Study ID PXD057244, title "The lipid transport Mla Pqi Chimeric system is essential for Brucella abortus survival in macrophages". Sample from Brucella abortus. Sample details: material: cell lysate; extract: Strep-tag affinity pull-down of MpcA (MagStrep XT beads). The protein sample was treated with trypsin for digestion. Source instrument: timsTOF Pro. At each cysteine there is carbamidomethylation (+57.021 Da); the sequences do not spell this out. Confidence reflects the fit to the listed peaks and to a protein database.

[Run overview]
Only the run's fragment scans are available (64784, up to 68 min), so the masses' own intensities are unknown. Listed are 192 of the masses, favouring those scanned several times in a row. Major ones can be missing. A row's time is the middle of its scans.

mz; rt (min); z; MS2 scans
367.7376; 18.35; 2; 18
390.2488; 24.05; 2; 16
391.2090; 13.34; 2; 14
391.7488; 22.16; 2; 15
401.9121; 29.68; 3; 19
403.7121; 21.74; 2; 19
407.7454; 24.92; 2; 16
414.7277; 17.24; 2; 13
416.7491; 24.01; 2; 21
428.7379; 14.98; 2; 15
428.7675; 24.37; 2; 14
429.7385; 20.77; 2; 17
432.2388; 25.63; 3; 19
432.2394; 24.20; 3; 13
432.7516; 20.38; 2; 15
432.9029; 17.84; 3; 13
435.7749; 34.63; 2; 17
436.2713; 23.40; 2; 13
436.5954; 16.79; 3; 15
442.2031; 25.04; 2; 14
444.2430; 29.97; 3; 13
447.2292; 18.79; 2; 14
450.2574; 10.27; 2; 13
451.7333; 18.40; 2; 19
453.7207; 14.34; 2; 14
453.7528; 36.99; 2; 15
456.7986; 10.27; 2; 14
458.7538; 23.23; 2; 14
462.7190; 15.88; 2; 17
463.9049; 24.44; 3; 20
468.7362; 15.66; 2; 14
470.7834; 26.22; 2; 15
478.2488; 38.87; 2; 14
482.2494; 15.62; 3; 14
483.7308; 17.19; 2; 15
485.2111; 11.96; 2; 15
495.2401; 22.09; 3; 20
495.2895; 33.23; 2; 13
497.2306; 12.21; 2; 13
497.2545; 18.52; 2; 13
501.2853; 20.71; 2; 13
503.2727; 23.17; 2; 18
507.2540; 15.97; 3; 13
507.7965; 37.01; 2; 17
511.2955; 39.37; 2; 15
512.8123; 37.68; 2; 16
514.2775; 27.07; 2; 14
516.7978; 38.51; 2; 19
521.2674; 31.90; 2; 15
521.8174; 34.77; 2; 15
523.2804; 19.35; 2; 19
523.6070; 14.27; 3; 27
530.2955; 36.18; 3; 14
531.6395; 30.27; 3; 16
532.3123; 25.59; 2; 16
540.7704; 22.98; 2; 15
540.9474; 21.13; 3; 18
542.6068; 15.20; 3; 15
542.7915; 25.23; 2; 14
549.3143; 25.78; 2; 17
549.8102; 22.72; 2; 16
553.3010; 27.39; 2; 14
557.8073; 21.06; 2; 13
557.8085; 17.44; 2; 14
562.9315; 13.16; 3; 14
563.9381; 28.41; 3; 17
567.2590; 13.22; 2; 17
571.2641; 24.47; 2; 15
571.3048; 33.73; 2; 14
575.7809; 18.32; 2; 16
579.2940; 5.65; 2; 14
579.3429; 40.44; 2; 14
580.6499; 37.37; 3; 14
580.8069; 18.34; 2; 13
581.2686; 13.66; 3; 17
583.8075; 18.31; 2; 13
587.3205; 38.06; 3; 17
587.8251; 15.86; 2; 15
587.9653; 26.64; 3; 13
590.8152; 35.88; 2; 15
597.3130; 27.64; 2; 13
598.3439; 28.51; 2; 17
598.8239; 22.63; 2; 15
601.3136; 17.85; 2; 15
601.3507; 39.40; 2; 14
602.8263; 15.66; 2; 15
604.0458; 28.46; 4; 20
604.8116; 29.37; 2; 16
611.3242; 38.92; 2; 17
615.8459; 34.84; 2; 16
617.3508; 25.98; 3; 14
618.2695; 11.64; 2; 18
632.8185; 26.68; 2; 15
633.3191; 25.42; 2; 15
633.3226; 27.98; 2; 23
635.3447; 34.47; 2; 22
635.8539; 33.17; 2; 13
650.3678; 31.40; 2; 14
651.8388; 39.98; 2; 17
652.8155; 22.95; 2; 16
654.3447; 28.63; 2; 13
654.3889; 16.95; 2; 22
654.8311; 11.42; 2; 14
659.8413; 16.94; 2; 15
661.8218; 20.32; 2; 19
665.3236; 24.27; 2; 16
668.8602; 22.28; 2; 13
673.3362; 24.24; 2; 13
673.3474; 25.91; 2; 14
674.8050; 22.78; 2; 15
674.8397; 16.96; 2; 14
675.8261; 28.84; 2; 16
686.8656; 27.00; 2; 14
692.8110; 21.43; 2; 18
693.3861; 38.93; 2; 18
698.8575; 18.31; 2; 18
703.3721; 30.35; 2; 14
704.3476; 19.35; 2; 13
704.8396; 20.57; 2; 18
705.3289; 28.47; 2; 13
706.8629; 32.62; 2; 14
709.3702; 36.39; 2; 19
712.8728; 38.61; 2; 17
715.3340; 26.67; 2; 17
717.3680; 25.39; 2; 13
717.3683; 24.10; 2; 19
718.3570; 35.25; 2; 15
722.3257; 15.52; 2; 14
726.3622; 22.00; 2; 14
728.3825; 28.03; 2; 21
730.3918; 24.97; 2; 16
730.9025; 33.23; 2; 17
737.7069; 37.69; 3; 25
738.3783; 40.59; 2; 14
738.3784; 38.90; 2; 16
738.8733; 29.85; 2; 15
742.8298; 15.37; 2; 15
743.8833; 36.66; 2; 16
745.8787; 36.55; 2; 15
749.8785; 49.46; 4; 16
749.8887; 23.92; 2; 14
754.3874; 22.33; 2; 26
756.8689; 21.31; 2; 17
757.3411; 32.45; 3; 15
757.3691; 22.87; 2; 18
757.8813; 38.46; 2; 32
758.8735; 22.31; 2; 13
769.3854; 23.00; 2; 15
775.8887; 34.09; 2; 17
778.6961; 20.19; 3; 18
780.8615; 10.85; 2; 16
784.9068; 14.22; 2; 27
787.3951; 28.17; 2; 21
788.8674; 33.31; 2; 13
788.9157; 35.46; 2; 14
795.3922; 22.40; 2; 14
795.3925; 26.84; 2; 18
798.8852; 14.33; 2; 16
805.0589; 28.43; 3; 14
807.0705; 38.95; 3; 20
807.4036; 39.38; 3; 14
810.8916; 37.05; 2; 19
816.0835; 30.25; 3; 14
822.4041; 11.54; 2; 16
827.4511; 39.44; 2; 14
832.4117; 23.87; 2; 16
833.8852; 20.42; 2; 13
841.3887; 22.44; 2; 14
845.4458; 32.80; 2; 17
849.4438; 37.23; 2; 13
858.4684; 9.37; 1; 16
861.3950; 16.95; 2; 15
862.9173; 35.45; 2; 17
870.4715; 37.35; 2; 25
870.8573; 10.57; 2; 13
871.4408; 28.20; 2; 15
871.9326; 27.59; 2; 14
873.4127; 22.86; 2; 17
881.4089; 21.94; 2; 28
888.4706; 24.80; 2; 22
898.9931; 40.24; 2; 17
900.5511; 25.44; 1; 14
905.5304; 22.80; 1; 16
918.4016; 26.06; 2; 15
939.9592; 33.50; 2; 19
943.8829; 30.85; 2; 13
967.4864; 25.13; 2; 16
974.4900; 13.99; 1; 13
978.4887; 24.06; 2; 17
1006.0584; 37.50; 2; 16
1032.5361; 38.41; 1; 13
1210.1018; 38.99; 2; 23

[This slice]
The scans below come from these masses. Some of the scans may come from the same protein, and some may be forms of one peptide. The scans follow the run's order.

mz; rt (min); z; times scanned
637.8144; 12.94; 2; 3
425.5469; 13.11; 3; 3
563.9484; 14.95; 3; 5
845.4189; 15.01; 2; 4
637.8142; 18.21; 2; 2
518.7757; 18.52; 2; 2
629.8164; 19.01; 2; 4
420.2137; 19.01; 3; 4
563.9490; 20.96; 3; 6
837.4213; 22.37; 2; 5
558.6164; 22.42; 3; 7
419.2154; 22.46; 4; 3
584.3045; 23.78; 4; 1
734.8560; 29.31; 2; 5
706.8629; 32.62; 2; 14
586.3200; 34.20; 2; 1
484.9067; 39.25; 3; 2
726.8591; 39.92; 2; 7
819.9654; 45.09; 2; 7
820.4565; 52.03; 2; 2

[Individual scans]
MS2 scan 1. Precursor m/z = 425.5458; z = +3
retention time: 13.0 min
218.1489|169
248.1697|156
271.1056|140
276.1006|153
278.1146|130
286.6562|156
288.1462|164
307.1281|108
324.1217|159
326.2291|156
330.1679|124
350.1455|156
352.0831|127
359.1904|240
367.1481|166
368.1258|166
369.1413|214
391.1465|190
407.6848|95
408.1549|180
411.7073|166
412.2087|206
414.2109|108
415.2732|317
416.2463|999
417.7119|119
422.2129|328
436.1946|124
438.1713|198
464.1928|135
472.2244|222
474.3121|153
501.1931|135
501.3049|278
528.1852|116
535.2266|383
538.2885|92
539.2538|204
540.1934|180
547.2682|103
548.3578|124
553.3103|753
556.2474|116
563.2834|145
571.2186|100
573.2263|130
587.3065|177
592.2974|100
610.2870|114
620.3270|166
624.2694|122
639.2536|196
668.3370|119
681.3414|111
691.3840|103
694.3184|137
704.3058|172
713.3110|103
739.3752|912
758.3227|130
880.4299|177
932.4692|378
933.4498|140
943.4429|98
Candidates, best first:
  FIAGM(ox)ADHPATK	90%
Source protein: UPF0173 metal-dependent hydrolase BruAb2_0628 (BruAb2_0628, Q577Z5)
Explained peaks: 416.2463 -> y4, 739.3752 -> y7, 553.3103 -> y5, 472.2244 -> y9++, 704.3058 -> b7-H2O, 350.1455 -> int(DHP), 276.1006 -> int(AGM(ox)), 668.3370 -> y6, 943.4429 -> y9

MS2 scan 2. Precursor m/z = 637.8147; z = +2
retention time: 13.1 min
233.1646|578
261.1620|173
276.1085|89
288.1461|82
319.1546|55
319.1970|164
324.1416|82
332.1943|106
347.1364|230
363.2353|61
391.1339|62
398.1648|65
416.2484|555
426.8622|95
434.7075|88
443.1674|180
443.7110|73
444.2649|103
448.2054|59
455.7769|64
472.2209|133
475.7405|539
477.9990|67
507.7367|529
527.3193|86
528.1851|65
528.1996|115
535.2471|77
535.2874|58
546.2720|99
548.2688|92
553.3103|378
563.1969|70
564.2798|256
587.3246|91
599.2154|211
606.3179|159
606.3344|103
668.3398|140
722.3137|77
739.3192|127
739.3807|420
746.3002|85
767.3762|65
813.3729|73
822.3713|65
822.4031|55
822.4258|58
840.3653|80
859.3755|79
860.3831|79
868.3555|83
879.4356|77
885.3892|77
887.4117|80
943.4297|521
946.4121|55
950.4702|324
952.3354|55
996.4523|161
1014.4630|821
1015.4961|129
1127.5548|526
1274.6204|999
The same neutral mass as scan 1, at another charge and at about the same time. Shared peaks include scan 1's y4, y5, y6, y7, y9 and y9++.
Candidates, best first:
  FIAGM(ox)ADHPATK	99%
Source protein: UPF0173 metal-dependent hydrolase BruAb2_0628 (BruAb2_0628, Q577Z5)
Explained peaks: 1274.6204 -> precursor, 1014.4630 -> y10, 233.1646 -> a2, 416.2484 -> y4, 475.7405 -> y10-CH4SO++, 507.7367 -> y10++, 1127.5548 -> y11, 943.4297 -> y9, 739.3807 -> y7, 553.3103 -> y5, 950.4702 -> y10-CH4SO, 564.2798 -> y11++, 347.1364 -> int(AGM(ox)A), 261.1620 -> b2, 319.1970 -> y3, 996.4523 -> y10-H2O, 668.3398 -> y6, 472.2209 -> y9++, 332.1943 -> b3, 434.7075 -> y8-H2O++, 859.3755 -> b8, 860.3831 -> b8 13C, 722.3137 -> b7, 879.4356 -> y9-CH4SO, 443.7110 -> y8++

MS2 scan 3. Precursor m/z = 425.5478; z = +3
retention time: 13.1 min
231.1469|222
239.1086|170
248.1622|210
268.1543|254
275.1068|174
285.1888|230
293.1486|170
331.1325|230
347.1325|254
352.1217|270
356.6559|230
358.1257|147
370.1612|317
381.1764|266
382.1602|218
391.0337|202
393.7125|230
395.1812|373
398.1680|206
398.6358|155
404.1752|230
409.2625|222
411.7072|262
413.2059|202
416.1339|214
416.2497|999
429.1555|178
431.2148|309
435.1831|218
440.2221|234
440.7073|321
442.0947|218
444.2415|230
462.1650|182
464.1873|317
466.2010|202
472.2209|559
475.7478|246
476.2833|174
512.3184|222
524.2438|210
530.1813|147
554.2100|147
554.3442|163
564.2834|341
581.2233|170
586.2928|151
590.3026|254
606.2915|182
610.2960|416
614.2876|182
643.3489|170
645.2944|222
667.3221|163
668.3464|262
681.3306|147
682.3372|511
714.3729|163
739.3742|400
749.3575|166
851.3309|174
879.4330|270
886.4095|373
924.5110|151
Same precursor as scan 1 and at about the same time. Recurring here: scan 1's y4, y6, y7 and y9++.
Candidates, best first:
  FIAGM(ox)ADHPATK	99%
Source protein: UPF0173 metal-dependent hydrolase BruAb2_0628 (BruAb2_0628, Q577Z5)
Explained peaks: 416.2497 -> y4, 472.2209 -> y9++, 739.3742 -> y7, 886.4095 -> y8, 564.2834 -> y11++, 879.4330 -> y9-CH4SO, 668.3464 -> y6, 268.1543 -> y5-H2O++, 440.2221 -> y9-CH4SO++, 248.1622 -> y2

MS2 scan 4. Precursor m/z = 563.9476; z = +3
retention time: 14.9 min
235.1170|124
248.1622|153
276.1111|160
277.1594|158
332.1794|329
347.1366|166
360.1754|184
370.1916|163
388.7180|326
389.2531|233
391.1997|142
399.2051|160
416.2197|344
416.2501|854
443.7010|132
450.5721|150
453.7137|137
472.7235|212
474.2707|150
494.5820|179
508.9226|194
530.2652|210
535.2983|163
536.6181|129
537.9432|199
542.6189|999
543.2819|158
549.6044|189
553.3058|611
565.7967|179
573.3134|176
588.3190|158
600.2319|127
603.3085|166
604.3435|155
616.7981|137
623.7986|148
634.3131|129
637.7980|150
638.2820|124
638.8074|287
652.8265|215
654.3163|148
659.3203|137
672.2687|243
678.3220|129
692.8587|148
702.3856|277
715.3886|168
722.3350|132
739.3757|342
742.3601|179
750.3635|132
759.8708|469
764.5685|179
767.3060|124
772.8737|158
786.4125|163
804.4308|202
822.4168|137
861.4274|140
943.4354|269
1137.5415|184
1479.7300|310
Relative to scan 3, this peptide measures about 415.20 Da heavier. Shared peaks include scan 3's y2, y4 and y7.
Candidates, best first:
  TADKFIAGM(ox)ADHPATK	90%
Source protein: UPF0173 metal-dependent hydrolase BruAb2_0628 (BruAb2_0628, Q577Z5)
Explained peaks: 542.6189 -> precursor-CH4SO+++, 416.2501 -> y4, 553.3058 -> y5, 416.2197 -> b4, 739.3757 -> y7, 1479.7300 -> b15-CH4SO, 943.4354 -> y9, 389.2531 -> int(KFI), 530.2652 -> y15+++, 804.4308 -> b8, 1137.5415 -> b11, 370.1916 -> y7++, 535.2983 -> y5-H2O, 786.4125 -> b8-H2O, 277.1594 -> y5++, 248.1622 -> y2, 637.7980 -> b12++, 692.8587 -> y13-H2O++, 391.1997 -> int(DKF), 822.4168 -> y8-CH4SO, 443.7010 -> y8++, 750.3635 -> y14-H2O++

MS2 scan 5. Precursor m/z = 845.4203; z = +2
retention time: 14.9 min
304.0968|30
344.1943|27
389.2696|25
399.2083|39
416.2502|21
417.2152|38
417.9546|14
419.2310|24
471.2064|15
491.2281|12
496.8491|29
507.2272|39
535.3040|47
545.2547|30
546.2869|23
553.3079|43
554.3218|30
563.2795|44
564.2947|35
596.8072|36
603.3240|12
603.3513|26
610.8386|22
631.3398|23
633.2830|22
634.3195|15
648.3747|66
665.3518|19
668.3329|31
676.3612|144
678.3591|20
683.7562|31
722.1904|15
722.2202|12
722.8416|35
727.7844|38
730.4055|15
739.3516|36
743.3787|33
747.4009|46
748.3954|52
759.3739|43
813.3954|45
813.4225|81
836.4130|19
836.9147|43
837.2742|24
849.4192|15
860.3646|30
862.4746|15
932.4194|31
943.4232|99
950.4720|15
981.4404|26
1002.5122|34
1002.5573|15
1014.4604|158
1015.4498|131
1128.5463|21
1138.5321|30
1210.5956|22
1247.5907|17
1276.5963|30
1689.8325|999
Same neutral mass as scan 4, at another charge and at about the same time. The peaks in common include scan 4's y4, y5 and y9.
Candidates, best first:
  TADKFIAGM(ox)ADHPATK	90%
Source protein: UPF0173 metal-dependent hydrolase BruAb2_0628 (BruAb2_0628, Q577Z5)
Explained peaks: 1014.4604 -> y10, 676.3612 -> b6, 943.4232 -> y9, 535.3040 -> y5-H2O, 747.4009 -> b7, 563.2795 -> b5, 553.3079 -> y5, 759.3739 -> y14++, 668.3329 -> y6, 416.2502 -> y4, 836.4130 -> precursor-H2O++

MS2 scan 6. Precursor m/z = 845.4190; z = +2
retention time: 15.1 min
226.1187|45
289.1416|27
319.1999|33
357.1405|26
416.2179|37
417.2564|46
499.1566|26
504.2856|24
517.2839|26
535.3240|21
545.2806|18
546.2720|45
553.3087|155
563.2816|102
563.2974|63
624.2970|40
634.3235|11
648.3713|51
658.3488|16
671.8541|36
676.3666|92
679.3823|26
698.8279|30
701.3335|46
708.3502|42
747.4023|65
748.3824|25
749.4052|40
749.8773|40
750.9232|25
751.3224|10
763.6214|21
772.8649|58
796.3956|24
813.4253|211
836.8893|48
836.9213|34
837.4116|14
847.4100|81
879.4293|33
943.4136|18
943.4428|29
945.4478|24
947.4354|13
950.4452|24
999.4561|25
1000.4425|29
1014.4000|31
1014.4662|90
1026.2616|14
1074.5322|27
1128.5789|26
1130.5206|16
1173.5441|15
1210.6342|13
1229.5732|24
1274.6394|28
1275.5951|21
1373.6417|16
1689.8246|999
Same precursor as scan 5 and at about the same time. Shared peaks include that scan's b5, b6, b7, y5 and y10.
Candidates, best first:
  TADKFIAGM(ox)ADHPATK	90%
Source protein: UPF0173 metal-dependent hydrolase BruAb2_0628 (BruAb2_0628, Q577Z5)
Explained peaks: 1689.8246 -> precursor, 553.3087 -> y5, 563.2816 -> b5, 676.3666 -> b6, 1014.4662 -> y10, 747.4023 -> b7, 648.3713 -> a6, 416.2179 -> b4, 319.1999 -> y3, 879.4293 -> y9-CH4SO, 504.2856 -> int(DKFI), 658.3488 -> b6-H2O

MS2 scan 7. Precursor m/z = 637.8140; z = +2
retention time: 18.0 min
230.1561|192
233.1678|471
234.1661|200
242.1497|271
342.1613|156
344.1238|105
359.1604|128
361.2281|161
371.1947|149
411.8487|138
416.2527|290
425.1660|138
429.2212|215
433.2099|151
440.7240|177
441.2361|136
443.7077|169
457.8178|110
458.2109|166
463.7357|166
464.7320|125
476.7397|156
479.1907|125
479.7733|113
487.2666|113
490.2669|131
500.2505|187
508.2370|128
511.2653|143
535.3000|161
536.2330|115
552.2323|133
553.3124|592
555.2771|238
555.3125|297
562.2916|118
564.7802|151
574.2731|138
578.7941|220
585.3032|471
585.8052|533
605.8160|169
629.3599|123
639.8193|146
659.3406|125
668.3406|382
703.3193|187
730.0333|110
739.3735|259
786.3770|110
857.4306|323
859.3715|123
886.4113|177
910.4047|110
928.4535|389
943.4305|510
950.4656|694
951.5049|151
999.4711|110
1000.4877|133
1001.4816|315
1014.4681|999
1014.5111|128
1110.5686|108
The same precursor as scan 2, but 5 min later. Recurring here: scan 2's b8, y4, y5, y6, y7, y8++, y9 and y10.
Candidates, best first:
  FIAGM(ox)ADHPATK	99%
Source protein: UPF0173 metal-dependent hydrolase BruAb2_0628 (BruAb2_0628, Q577Z5)
Explained peaks: 1014.4681 -> y10, 950.4656 -> y10-CH4SO, 553.3124 -> y5, 943.4305 -> y9, 233.1678 -> a2, 668.3406 -> y6, 416.2527 -> y4, 242.1497 -> int(IAG), 739.3735 -> y7, 555.2771 -> y11-H2O++, 886.4113 -> y8, 443.7077 -> y8++, 605.8160 -> precursor-CH4SO++, 535.3000 -> y5-H2O, 859.3715 -> b8

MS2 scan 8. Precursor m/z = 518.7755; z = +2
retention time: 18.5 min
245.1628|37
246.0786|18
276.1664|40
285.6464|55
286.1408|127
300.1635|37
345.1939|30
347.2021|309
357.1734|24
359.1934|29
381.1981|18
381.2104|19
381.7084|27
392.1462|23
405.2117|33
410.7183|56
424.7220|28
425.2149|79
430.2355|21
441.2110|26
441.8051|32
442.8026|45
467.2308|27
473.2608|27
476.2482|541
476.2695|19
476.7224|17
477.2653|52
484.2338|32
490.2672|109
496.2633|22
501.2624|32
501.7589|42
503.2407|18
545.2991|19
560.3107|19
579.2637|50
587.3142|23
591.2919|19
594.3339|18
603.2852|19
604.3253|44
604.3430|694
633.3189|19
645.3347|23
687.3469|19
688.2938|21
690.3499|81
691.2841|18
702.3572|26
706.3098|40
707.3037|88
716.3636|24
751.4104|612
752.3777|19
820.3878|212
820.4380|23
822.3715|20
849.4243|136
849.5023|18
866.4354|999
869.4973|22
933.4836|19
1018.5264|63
Candidates, best first:
  GIDFKEATR	99%
Source protein: UPF0173 metal-dependent hydrolase BruAb2_0628 (BruAb2_0628, Q577Z5)
Explained peaks: 866.4354 -> y7, 604.3430 -> y5, 751.4104 -> y6, 476.2482 -> y4, 347.2021 -> y3, 849.4243 -> y7-NH3, 286.1408 -> b3, 490.2672 -> y8++, 690.3499 -> b6, 425.2149 -> y7-NH3++, 276.1664 -> y2, 405.2117 -> int(FKE), 424.7220 -> y7-H2O++, 587.3142 -> y5-NH3, 381.1981 -> b7++

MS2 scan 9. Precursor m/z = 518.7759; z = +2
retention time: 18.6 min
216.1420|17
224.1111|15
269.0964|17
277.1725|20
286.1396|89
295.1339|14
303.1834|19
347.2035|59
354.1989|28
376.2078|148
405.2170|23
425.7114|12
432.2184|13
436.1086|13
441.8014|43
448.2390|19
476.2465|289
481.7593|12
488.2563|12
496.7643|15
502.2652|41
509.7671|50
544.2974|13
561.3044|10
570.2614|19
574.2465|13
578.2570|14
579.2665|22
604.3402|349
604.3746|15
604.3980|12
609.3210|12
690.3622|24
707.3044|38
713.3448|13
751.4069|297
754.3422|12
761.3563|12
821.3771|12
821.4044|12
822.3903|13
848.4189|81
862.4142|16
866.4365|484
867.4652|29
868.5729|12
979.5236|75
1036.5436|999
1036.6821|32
The same precursor as scan 8 and at about the same time. The peaks in common include scan 8's b3, y3, y4, y5, y6 and y7.
Candidates, best first:
  GIDFKEATR	99%
Source protein: UPF0173 metal-dependent hydrolase BruAb2_0628 (BruAb2_0628, Q577Z5)
Explained peaks: 1036.5436 -> precursor, 866.4365 -> y7, 604.3402 -> y5, 751.4069 -> y6, 476.2465 -> y4, 376.2078 -> y6++, 286.1396 -> b3, 848.4189 -> y7-H2O, 979.5236 -> y8, 347.2035 -> y3, 509.7671 -> precursor-H2O++, 561.3044 -> b5

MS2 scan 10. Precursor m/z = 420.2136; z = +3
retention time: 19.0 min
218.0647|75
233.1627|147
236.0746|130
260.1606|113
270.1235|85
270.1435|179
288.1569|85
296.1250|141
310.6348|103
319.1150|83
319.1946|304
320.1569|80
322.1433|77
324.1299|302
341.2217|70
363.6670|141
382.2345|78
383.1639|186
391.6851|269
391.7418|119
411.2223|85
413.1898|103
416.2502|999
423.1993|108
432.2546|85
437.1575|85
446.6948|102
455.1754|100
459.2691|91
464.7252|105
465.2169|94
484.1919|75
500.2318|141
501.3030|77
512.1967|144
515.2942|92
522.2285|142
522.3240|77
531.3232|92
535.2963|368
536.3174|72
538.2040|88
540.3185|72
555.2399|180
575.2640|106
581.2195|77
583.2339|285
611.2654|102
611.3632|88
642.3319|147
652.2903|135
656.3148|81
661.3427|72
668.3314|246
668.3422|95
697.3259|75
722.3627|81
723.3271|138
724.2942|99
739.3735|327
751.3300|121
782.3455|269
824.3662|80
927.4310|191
Against scan 7, this peptide measures about 15.99 Da lighter. The peaks in common include scan 7's y4, y6 and y7. Shifted by that mass: that scan's y9 to 927.4310.
Candidates, best first:
  FIAGMADHPATK	90%
Source protein: UPF0173 metal-dependent hydrolase BruAb2_0628 (BruAb2_0628, Q577Z5)
Explained peaks: 416.2502 -> y4, 535.2963 -> y5-H2O, 739.3735 -> y7, 319.1946 -> y3, 324.1299 -> int(ADH), 668.3314 -> y6, 927.4310 -> y9, 270.1435 -> int(PAT), 233.1627 -> a2, 413.1898 -> b8-H2O++

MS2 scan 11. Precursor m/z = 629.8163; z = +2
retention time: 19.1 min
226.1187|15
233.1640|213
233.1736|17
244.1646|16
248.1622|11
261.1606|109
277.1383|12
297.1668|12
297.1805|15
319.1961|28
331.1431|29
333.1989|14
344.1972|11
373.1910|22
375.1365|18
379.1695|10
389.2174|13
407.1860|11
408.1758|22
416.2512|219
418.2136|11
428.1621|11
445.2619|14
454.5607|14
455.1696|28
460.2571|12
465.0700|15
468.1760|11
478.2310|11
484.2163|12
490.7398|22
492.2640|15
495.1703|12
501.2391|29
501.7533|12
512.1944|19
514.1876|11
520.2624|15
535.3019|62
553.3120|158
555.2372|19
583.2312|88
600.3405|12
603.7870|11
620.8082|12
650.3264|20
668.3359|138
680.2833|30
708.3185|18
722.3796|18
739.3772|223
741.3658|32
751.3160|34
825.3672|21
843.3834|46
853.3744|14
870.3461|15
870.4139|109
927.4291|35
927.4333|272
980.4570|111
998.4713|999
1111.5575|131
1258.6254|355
The same neutral mass as scan 10, in a different charge state and at about the same time. Shared peaks include that scan's y3, y4, y6, y7 and y9.
Candidates, best first:
  FIAGMADHPATK	99%
Source protein: UPF0173 metal-dependent hydrolase BruAb2_0628 (BruAb2_0628, Q577Z5)
Explained peaks: 998.4713 -> y10, 1258.6254 -> precursor, 927.4333 -> y9, 739.3772 -> y7, 416.2512 -> y4, 233.1640 -> a2, 553.3120 -> y5, 668.3359 -> y6, 1111.5575 -> y11, 980.4570 -> y10-H2O, 870.4139 -> y8, 261.1606 -> b2, 535.3019 -> y5-H2O, 843.3834 -> b8, 331.1431 -> int(AGMA), 455.1696 -> int(MADH), 319.1961 -> y3, 373.1910 -> int(IAGM), 490.7398 -> y10-H2O++, 825.3672 -> b8-H2O, 650.3264 -> y6-H2O, 375.1365 -> int(GMAD), 520.2624 -> b5, 492.2640 -> a5, 853.3744 -> y8-NH3, 389.2174 -> b4, 620.8082 -> precursor-H2O++, 248.1622 -> y2

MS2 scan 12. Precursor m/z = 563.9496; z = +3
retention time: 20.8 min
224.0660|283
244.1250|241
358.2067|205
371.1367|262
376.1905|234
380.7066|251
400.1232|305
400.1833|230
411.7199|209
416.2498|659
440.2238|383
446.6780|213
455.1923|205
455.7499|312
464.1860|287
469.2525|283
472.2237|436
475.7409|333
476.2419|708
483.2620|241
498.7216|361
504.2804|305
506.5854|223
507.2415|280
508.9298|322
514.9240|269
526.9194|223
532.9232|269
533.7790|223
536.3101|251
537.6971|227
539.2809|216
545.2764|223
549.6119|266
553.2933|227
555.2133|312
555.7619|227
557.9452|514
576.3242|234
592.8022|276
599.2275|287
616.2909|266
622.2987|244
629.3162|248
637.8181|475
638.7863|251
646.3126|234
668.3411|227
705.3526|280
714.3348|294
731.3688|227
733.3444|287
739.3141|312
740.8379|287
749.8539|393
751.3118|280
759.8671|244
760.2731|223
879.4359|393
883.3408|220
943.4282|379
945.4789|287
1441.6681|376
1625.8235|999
Same neutral mass as scan 5, at another charge, but 6 min later. The peaks in common include scan 5's y4, y6 and y9.
Candidates, best first:
  TADKFIAGM(ox)ADHPATK	90%
Source protein: UPF0173 metal-dependent hydrolase BruAb2_0628 (BruAb2_0628, Q577Z5)
Explained peaks: 476.2419 -> b9++, 416.2498 -> y4, 557.9452 -> precursor-H2O+++, 637.8181 -> y12++, 472.2237 -> y9++, 879.4359 -> y9-CH4SO, 440.2238 -> y9-CH4SO++, 943.4282 -> y9, 629.3162 -> y12-NH3++, 555.7619 -> y11-NH3++, 668.3411 -> y6, 506.5854 -> y14+++, 545.2764 -> b5-H2O

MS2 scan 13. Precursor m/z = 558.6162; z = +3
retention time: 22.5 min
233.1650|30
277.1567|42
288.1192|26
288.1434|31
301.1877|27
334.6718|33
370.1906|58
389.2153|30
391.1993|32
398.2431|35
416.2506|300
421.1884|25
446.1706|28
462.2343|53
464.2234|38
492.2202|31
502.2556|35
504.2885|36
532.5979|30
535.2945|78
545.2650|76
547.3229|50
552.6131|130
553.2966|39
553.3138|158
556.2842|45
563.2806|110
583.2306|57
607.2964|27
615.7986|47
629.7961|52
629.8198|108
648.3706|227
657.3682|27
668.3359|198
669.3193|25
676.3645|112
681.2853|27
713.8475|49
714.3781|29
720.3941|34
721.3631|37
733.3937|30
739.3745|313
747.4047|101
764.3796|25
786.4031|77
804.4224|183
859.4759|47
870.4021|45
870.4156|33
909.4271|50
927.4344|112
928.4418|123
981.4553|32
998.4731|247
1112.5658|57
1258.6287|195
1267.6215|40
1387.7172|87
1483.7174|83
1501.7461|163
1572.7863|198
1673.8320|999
Against scan 4, this peptide measures about 15.99 Da lighter. Recurring here: scan 4's b8, y4, y5, y5++, y7 and y7++. Shifted by that mass, divided by the ion's charge: scan 4's b12++ to 629.7961, y9 to 927.4344.
Candidates, best first:
  TADKFIAGMADHPATK	99%
Source protein: UPF0173 metal-dependent hydrolase BruAb2_0628 (BruAb2_0628, Q577Z5)
Explained peaks: 1673.8320 -> precursor, 739.3745 -> y7, 416.2506 -> y4, 998.4731 -> y10, 648.3706 -> a6, 668.3359 -> y6, 1572.7863 -> y15, 1258.6287 -> y12, 804.4224 -> b8, 1501.7461 -> y14, 553.3138 -> y5, 552.6131 -> precursor-H2O+++, 928.4418 -> y9 13C, 676.3645 -> b6, 927.4344 -> y9, 563.2806 -> b5, 629.8198 -> y12++, 747.4047 -> b7, 535.2945 -> y5-H2O, 545.2650 -> b5-H2O, 370.1906 -> y7++, 462.2343 -> int(ADKF), 629.7961 -> b12++, 909.4271 -> y9-H2O, 713.8475 -> b14++, 556.2842 -> y11++, 277.1567 -> y5++, 464.2234 -> y9++, 721.3631 -> y7-H2O, 398.2431 -> y4-H2O, 870.4156 -> y8, 334.6718 -> y6++, 981.4553 -> y10-NH3, 391.1993 -> int(DKF), 389.2153 -> int(FIAG), 301.1877 -> y3-H2O, 288.1192 -> b3, 669.3193 -> b13-H2O++

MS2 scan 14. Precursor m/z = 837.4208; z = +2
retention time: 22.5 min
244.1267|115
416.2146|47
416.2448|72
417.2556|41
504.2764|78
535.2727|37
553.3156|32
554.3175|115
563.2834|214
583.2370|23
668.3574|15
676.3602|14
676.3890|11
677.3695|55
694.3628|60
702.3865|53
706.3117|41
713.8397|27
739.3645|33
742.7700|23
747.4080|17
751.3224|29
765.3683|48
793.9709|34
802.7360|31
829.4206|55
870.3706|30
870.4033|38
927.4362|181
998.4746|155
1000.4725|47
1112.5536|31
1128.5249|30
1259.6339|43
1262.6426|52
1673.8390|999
The same neutral mass as scan 13, at another charge and at about the same time. Recurring here: that scan's b7, b14++, y4, y5, y7, y8, y9 and y10.
Candidates, best first:
  TADKFIAGMADHPATK	99%
Source protein: UPF0173 metal-dependent hydrolase BruAb2_0628 (BruAb2_0628, Q577Z5)
Explained peaks: 1673.8390 -> precursor, 563.2834 -> b5, 927.4362 -> y9, 998.4746 -> y10, 416.2448 -> y4, 416.2146 -> b4, 870.4033 -> y8, 739.3645 -> y7, 553.3156 -> y5, 713.8397 -> b14++, 747.4080 -> b7, 676.3602 -> b6

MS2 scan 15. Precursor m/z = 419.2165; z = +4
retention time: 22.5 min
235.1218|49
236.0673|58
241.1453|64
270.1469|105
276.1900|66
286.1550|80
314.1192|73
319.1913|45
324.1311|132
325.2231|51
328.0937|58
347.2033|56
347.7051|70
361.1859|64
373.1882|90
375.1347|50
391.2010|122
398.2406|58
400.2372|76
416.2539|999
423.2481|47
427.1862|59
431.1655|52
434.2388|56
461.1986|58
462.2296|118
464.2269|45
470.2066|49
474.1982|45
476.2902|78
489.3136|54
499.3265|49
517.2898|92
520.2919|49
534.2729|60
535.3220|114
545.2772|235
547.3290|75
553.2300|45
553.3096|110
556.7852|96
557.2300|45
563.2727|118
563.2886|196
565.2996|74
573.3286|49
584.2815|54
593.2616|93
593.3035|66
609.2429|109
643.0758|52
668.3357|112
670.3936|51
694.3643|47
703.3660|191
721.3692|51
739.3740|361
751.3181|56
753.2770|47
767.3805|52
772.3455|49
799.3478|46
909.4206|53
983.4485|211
The same neutral mass as scan 14, at another charge and at about the same time. Shared peaks include scan 14's b5, y4, y5 and y7.
Candidates, best first:
  TADKFIAGMADHPATK	90%
Source protein: UPF0173 metal-dependent hydrolase BruAb2_0628 (BruAb2_0628, Q577Z5)
Explained peaks: 416.2539 -> y4, 739.3740 -> y7, 545.2772 -> b5-H2O, 563.2886 -> b5, 324.1311 -> int(ADH), 391.2010 -> int(DKF), 668.3357 -> y6, 553.3096 -> y5, 270.1469 -> int(PAT), 373.1882 -> int(IAGM), 361.1859 -> y7-H2O++, 398.2406 -> y4-H2O, 909.4206 -> y9-H2O, 721.3692 -> y7-H2O, 375.1347 -> int(GMAD), 319.1913 -> y3, 464.2269 -> y9++

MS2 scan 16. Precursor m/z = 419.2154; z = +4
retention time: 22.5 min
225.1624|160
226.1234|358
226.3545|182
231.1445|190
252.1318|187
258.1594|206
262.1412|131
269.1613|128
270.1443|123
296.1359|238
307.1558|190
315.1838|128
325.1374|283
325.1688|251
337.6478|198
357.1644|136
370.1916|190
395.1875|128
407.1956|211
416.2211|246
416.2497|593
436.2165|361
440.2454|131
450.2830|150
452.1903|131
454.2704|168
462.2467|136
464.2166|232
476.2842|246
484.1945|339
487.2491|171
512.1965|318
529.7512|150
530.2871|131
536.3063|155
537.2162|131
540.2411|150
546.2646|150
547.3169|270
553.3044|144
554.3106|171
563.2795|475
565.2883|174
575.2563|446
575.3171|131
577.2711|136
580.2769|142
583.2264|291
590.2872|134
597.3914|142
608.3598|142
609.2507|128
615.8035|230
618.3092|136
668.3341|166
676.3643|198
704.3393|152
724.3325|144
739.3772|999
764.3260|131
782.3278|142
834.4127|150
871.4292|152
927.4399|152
Same precursor as scan 15 and at about the same time. Recurring here: that scan's b5, y4, y5, y6, y7 and y9++.
Candidates, best first:
  TADKFIAGMADHPATK	99%
Source protein: UPF0173 metal-dependent hydrolase BruAb2_0628 (BruAb2_0628, Q577Z5)
Explained peaks: 739.3772 -> y7, 416.2497 -> y4, 563.2795 -> b5, 416.2211 -> b4, 464.2166 -> y9++, 676.3643 -> b6, 370.1916 -> y7++, 252.1318 -> int(PAT-H2O), 668.3341 -> y6, 927.4399 -> y9, 546.2646 -> b5-NH3, 553.3044 -> y5, 270.1443 -> int(PAT)

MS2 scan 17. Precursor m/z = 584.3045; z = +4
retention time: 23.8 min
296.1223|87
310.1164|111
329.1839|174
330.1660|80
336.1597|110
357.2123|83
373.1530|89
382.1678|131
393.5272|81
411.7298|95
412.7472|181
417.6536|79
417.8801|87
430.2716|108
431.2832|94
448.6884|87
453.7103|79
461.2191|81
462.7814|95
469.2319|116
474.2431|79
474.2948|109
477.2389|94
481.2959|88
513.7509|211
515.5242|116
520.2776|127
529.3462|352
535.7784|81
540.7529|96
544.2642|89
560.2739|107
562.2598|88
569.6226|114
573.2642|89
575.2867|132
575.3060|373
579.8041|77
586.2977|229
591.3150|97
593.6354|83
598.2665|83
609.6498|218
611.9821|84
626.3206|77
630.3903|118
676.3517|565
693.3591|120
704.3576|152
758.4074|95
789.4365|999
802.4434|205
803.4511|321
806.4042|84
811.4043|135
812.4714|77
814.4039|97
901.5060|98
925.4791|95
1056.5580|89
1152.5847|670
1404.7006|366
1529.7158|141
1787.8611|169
Candidates, best first:
  GVTHIALTHGHGDHVGDTVAIAR	90%
Source protein: UPF0173 metal-dependent hydrolase BruAb2_0628 (BruAb2_0628, Q577Z5)
Explained peaks: 1404.7006 -> y14, 529.3462 -> y5, 609.6498 -> y18+++, 802.4434 -> y8, 1787.8611 -> b18-H2O, 630.3903 -> y6, 430.2716 -> y4, 901.5060 -> y9, 591.3150 -> b12++, 579.8041 -> precursor-H2O++++

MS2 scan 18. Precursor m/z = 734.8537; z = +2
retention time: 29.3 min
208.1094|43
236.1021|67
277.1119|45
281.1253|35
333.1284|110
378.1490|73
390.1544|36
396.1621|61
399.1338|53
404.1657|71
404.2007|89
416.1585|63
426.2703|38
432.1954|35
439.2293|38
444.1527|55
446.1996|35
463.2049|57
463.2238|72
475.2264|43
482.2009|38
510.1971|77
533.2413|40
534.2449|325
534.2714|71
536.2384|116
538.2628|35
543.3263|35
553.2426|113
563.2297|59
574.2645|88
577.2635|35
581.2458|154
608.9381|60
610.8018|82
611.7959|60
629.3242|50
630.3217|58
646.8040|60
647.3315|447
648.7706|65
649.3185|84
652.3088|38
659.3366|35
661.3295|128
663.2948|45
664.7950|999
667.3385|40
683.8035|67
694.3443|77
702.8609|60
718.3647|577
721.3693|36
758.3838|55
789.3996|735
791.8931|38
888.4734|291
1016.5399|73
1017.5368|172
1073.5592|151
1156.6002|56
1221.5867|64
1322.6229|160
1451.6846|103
Candidates, best first:
  FTM(ox)GGAVAALACQR	99%
Source protein: UPF0173 metal-dependent hydrolase BruAb2_0628 (BruAb2_0628, Q577Z5)
Explained peaks: 789.3996 -> y7, 718.3647 -> y6, 647.3315 -> y5, 534.2449 -> y4, 888.4734 -> y8, 581.2458 -> b6, 1073.5592 -> y11, 661.3295 -> y13++, 553.2426 -> a6, 610.8018 -> y12++, 510.1971 -> b5, 378.1490 -> b3-H2O, 1016.5399 -> y10, 396.1621 -> b3, 702.8609 -> precursor-CH4SO++, 563.2297 -> b6-H2O, 463.2049 -> y3, 1156.6002 -> y12-CH4SO, 758.3838 -> b9-CH4SO, 629.3242 -> y13-CH4SO++, 652.3088 -> y13-H2O++

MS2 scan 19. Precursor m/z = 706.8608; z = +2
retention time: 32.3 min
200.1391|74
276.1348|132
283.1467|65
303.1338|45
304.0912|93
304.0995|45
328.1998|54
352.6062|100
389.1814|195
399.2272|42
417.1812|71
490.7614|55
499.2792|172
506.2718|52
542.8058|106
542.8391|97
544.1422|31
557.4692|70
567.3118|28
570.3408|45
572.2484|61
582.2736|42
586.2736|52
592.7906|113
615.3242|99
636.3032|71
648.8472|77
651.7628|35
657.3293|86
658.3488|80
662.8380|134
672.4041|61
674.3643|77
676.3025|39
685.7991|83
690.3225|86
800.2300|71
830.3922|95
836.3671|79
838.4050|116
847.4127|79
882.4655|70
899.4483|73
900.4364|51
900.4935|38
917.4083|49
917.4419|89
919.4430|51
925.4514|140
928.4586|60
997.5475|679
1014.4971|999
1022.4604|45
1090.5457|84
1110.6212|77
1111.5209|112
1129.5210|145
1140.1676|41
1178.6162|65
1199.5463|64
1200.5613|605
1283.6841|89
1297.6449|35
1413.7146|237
Candidates, best first:
  VLADPAGTVHSFQA	90%
Source protein: UPF0173 metal-dependent hydrolase BruAb2_0628 (BruAb2_0628, Q577Z5)
Explained peaks: 1014.4971 -> y10, 1200.5613 -> y12, 1129.5210 -> y11, 1111.5209 -> y11-H2O, 917.4419 -> y9, 657.3293 -> y13++, 899.4483 -> y9-H2O, 572.2484 -> y5-NH3, 399.2272 -> b4, 567.3118 -> b6

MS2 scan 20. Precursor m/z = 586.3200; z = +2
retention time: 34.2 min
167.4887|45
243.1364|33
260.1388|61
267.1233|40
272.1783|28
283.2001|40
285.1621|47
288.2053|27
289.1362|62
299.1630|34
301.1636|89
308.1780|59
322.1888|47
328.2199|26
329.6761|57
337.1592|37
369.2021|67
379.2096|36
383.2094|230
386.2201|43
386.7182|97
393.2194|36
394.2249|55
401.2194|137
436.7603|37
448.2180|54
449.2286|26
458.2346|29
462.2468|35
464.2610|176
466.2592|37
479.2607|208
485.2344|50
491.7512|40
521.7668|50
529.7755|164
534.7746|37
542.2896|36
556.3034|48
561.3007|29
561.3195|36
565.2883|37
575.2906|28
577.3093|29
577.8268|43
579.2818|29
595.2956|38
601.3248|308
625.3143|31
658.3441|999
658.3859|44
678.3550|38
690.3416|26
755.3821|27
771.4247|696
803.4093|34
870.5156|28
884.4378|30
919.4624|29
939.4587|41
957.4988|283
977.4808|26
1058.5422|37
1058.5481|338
Candidates, best first:
  ITWLGHAAFR	99%
Source protein: UPF0173 metal-dependent hydrolase BruAb2_0628 (BruAb2_0628, Q577Z5)
Explained peaks: 658.3441 -> y6, 771.4247 -> y7, 1058.5481 -> y9, 601.3248 -> y5, 957.4988 -> y8, 383.2094 -> b3-H2O, 479.2607 -> y8++, 464.2610 -> y4, 529.7755 -> y9++, 401.2194 -> b3, 301.1636 -> y5++, 329.6761 -> y6++, 322.1888 -> y2, 386.2201 -> y7++, 337.1592 -> int(GHAA), 379.2096 -> int(LGHA), 393.2194 -> y3, 577.3093 -> precursor-H2O++

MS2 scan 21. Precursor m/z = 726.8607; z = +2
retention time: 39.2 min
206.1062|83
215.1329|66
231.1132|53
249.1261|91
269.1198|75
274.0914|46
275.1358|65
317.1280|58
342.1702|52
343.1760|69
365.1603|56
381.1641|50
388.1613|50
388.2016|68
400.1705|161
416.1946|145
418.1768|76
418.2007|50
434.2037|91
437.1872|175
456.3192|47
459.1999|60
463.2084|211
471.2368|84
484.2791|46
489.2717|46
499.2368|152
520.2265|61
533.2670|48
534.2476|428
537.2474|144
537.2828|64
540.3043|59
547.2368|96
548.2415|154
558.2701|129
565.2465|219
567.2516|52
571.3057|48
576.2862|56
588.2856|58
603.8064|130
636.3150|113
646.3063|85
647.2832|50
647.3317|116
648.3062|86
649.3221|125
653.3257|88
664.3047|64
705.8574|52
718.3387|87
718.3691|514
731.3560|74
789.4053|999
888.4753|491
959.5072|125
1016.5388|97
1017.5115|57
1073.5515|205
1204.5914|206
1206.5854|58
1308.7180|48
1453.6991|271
Against scan 18, the neutral mass is about 15.99 Da lighter. Recurring here: that scan's y3, y4, y5, y6, y7, y8, y10 and y11. Shifted by that mass, divided by the ion's charge: that scan's b6 to 565.2465, y13++ to 653.3257.
Candidates, best first:
  FTMGGAVAALACQR	99%
Source protein: UPF0173 metal-dependent hydrolase BruAb2_0628 (BruAb2_0628, Q577Z5)
Explained peaks: 789.4053 -> y7, 718.3691 -> y6, 888.4753 -> y8, 534.2476 -> y4, 565.2465 -> b6, 463.2084 -> y3, 1204.5914 -> y12, 1073.5515 -> y11, 437.1872 -> b4, 416.1946 -> int(ALAC), 537.2474 -> a6, 959.5072 -> y9, 647.3317 -> y5, 1016.5388 -> y10, 547.2368 -> b6-H2O, 249.1261 -> b2, 653.3257 -> y13++, 718.3387 -> precursor-NH3++, 646.3063 -> b7-H2O, 537.2828 -> y11++, 317.1280 -> int(MGGA), 231.1132 -> b2-H2O

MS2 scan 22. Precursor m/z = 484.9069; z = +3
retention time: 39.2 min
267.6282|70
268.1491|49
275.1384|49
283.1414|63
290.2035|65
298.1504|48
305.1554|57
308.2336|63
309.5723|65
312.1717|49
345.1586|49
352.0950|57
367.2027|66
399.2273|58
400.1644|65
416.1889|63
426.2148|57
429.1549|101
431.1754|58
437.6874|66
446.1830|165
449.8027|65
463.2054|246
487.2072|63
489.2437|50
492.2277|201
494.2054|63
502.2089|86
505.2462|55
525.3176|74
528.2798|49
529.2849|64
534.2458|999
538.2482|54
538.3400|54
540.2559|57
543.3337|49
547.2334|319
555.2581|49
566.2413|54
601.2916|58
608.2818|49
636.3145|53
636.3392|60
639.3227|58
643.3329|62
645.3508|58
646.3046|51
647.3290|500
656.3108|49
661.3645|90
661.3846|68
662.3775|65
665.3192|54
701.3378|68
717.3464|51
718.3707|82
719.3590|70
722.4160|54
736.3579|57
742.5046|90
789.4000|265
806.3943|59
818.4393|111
Same neutral mass as scan 21, at another charge and at about the same time. Shared peaks include that scan's y3, y4, y5, y6 and y7.
Candidates, best first:
  FTMGGAVAALACQR	90%
Source protein: UPF0173 metal-dependent hydrolase BruAb2_0628 (BruAb2_0628, Q577Z5)
Explained peaks: 534.2458 -> y4, 647.3290 -> y5, 547.2334 -> b6-H2O, 789.4000 -> y7, 463.2054 -> y3, 446.1830 -> y3-NH3, 718.3707 -> y6, 267.6282 -> y4++, 701.3378 -> y6-NH3, 494.2054 -> b5, 806.3943 -> b9, 646.3046 -> b7-H2O, 717.3464 -> b8-H2O, 345.1586 -> int(LAC)

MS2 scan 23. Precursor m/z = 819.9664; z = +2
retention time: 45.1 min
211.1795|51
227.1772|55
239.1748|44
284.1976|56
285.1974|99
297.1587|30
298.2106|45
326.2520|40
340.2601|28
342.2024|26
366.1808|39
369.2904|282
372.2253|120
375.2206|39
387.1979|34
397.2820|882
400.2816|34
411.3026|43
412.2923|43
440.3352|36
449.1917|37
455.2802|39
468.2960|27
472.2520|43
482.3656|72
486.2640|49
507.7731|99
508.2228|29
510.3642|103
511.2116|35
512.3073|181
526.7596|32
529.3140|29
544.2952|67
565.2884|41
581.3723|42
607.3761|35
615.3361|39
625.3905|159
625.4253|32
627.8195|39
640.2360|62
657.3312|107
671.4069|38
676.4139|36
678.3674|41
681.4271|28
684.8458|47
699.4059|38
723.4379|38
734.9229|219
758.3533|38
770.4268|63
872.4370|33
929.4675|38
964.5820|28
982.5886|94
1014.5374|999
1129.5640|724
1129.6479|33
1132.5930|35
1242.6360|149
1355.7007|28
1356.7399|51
Candidates, best first:
  AVILIDPFLNGNPGAK	99%
Source protein: UPF0173 metal-dependent hydrolase BruAb2_0628 (BruAb2_0628, Q577Z5)
Explained peaks: 1014.5374 -> y10, 397.2820 -> b4, 1129.5640 -> y11, 734.9229 -> y14++, 625.3905 -> b6, 1242.6360 -> y12, 372.2253 -> y4, 657.3312 -> y7, 510.3642 -> b5, 507.7731 -> y10++, 982.5886 -> b9, 770.4268 -> y8, 284.1976 -> b3, 227.1772 -> int(IL), 486.2640 -> y5, 472.2520 -> int(PFLN), 565.2884 -> y11++, 678.3674 -> y13++, 607.3761 -> b6-H2O, 340.2601 -> int(ILI), 964.5820 -> b9-H2O, 342.2024 -> int(LID)

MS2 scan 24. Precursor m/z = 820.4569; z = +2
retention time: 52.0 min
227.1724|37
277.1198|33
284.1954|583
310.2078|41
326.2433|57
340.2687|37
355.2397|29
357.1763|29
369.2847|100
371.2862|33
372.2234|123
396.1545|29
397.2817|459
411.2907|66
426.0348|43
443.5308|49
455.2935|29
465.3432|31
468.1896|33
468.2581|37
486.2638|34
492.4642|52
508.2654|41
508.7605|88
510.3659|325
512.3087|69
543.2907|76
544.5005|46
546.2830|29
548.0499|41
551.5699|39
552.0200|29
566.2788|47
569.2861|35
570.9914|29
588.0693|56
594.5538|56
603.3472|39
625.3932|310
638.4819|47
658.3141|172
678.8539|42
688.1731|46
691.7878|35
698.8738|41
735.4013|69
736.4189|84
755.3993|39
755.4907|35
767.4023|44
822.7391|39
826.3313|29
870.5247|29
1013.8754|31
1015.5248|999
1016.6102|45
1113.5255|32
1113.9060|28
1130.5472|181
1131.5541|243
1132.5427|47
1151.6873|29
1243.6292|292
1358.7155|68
Compared with scan 23, this peptide measures about 0.98 Da heavier. Shared peaks include that scan's b3, b4, b5, b6, y4 and y5. Shifted by that mass, divided by the ion's charge: that scan's y7 to 658.3141, y10 to 1015.5248, y10++ to 508.2654, y11 to 1130.5472, y12 to 1243.6292.
Candidates, best first:
  AVILIDPFLN(deam)GNPGAK	99%
Source protein: UPF0173 metal-dependent hydrolase BruAb2_0628 (BruAb2_0628, Q577Z5)
Explained peaks: 1015.5248 -> y10, 284.1954 -> b3, 397.2817 -> b4, 510.3659 -> b5, 625.3932 -> b6, 1243.6292 -> y12, 1131.5541 -> y11 13C, 1130.5472 -> y11, 658.3141 -> y7, 372.2234 -> y4, 369.2847 -> a4, 543.2907 -> y6, 735.4013 -> y14++, 326.2433 -> int(VIL), 678.8539 -> y13++, 508.2654 -> y10++, 486.2638 -> y5, 1113.5255 -> y11-NH3

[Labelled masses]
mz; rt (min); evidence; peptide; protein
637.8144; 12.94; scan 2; FIAGM(ox)ADHPATK; BruAb2_0628
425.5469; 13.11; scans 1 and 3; FIAGM(ox)ADHPATK; BruAb2_0628
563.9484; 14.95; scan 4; TADKFIAGM(ox)ADHPATK; BruAb2_0628
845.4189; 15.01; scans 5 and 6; TADKFIAGM(ox)ADHPATK; BruAb2_0628
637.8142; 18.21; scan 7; FIAGM(ox)ADHPATK; BruAb2_0628
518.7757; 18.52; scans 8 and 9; GIDFKEATR; BruAb2_0628
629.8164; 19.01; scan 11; FIAGMADHPATK; BruAb2_0628
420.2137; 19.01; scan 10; FIAGMADHPATK; BruAb2_0628
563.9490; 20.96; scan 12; TADKFIAGM(ox)ADHPATK; BruAb2_0628
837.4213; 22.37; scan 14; TADKFIAGMADHPATK; BruAb2_0628
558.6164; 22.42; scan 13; TADKFIAGMADHPATK; BruAb2_0628
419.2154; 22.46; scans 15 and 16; TADKFIAGMADHPATK; BruAb2_0628
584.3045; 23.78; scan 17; GVTHIALTHGHGDHVGDTVAIAR; BruAb2_0628
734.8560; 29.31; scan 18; FTM(ox)GGAVAALACQR; BruAb2_0628
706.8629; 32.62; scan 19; VLADPAGTVHSFQA; BruAb2_0628
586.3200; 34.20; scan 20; ITWLGHAAFR; BruAb2_0628
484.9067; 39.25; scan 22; FTMGGAVAALACQR; BruAb2_0628
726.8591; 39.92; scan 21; FTMGGAVAALACQR; BruAb2_0628
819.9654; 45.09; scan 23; AVILIDPFLNGNPGAK; BruAb2_0628
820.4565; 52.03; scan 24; AVILIDPFLN(deam)GNPGAK; BruAb2_0628

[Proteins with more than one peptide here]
- Scans 1, 2, 3, 4, 5, 6, 7, 8, 9, 10, 11, 12, 13, 14, 15, 16, 17, 18, 19, 20, 21, 22, 23 and 24: 8 peptides of UPF0173 metal-dependent hydrolase BruAb2_0628 (BruAb2_0628, Q577Z5). These scans cover residues 3-12, 18-65, 174-187 and 208-237 of its 237 residues.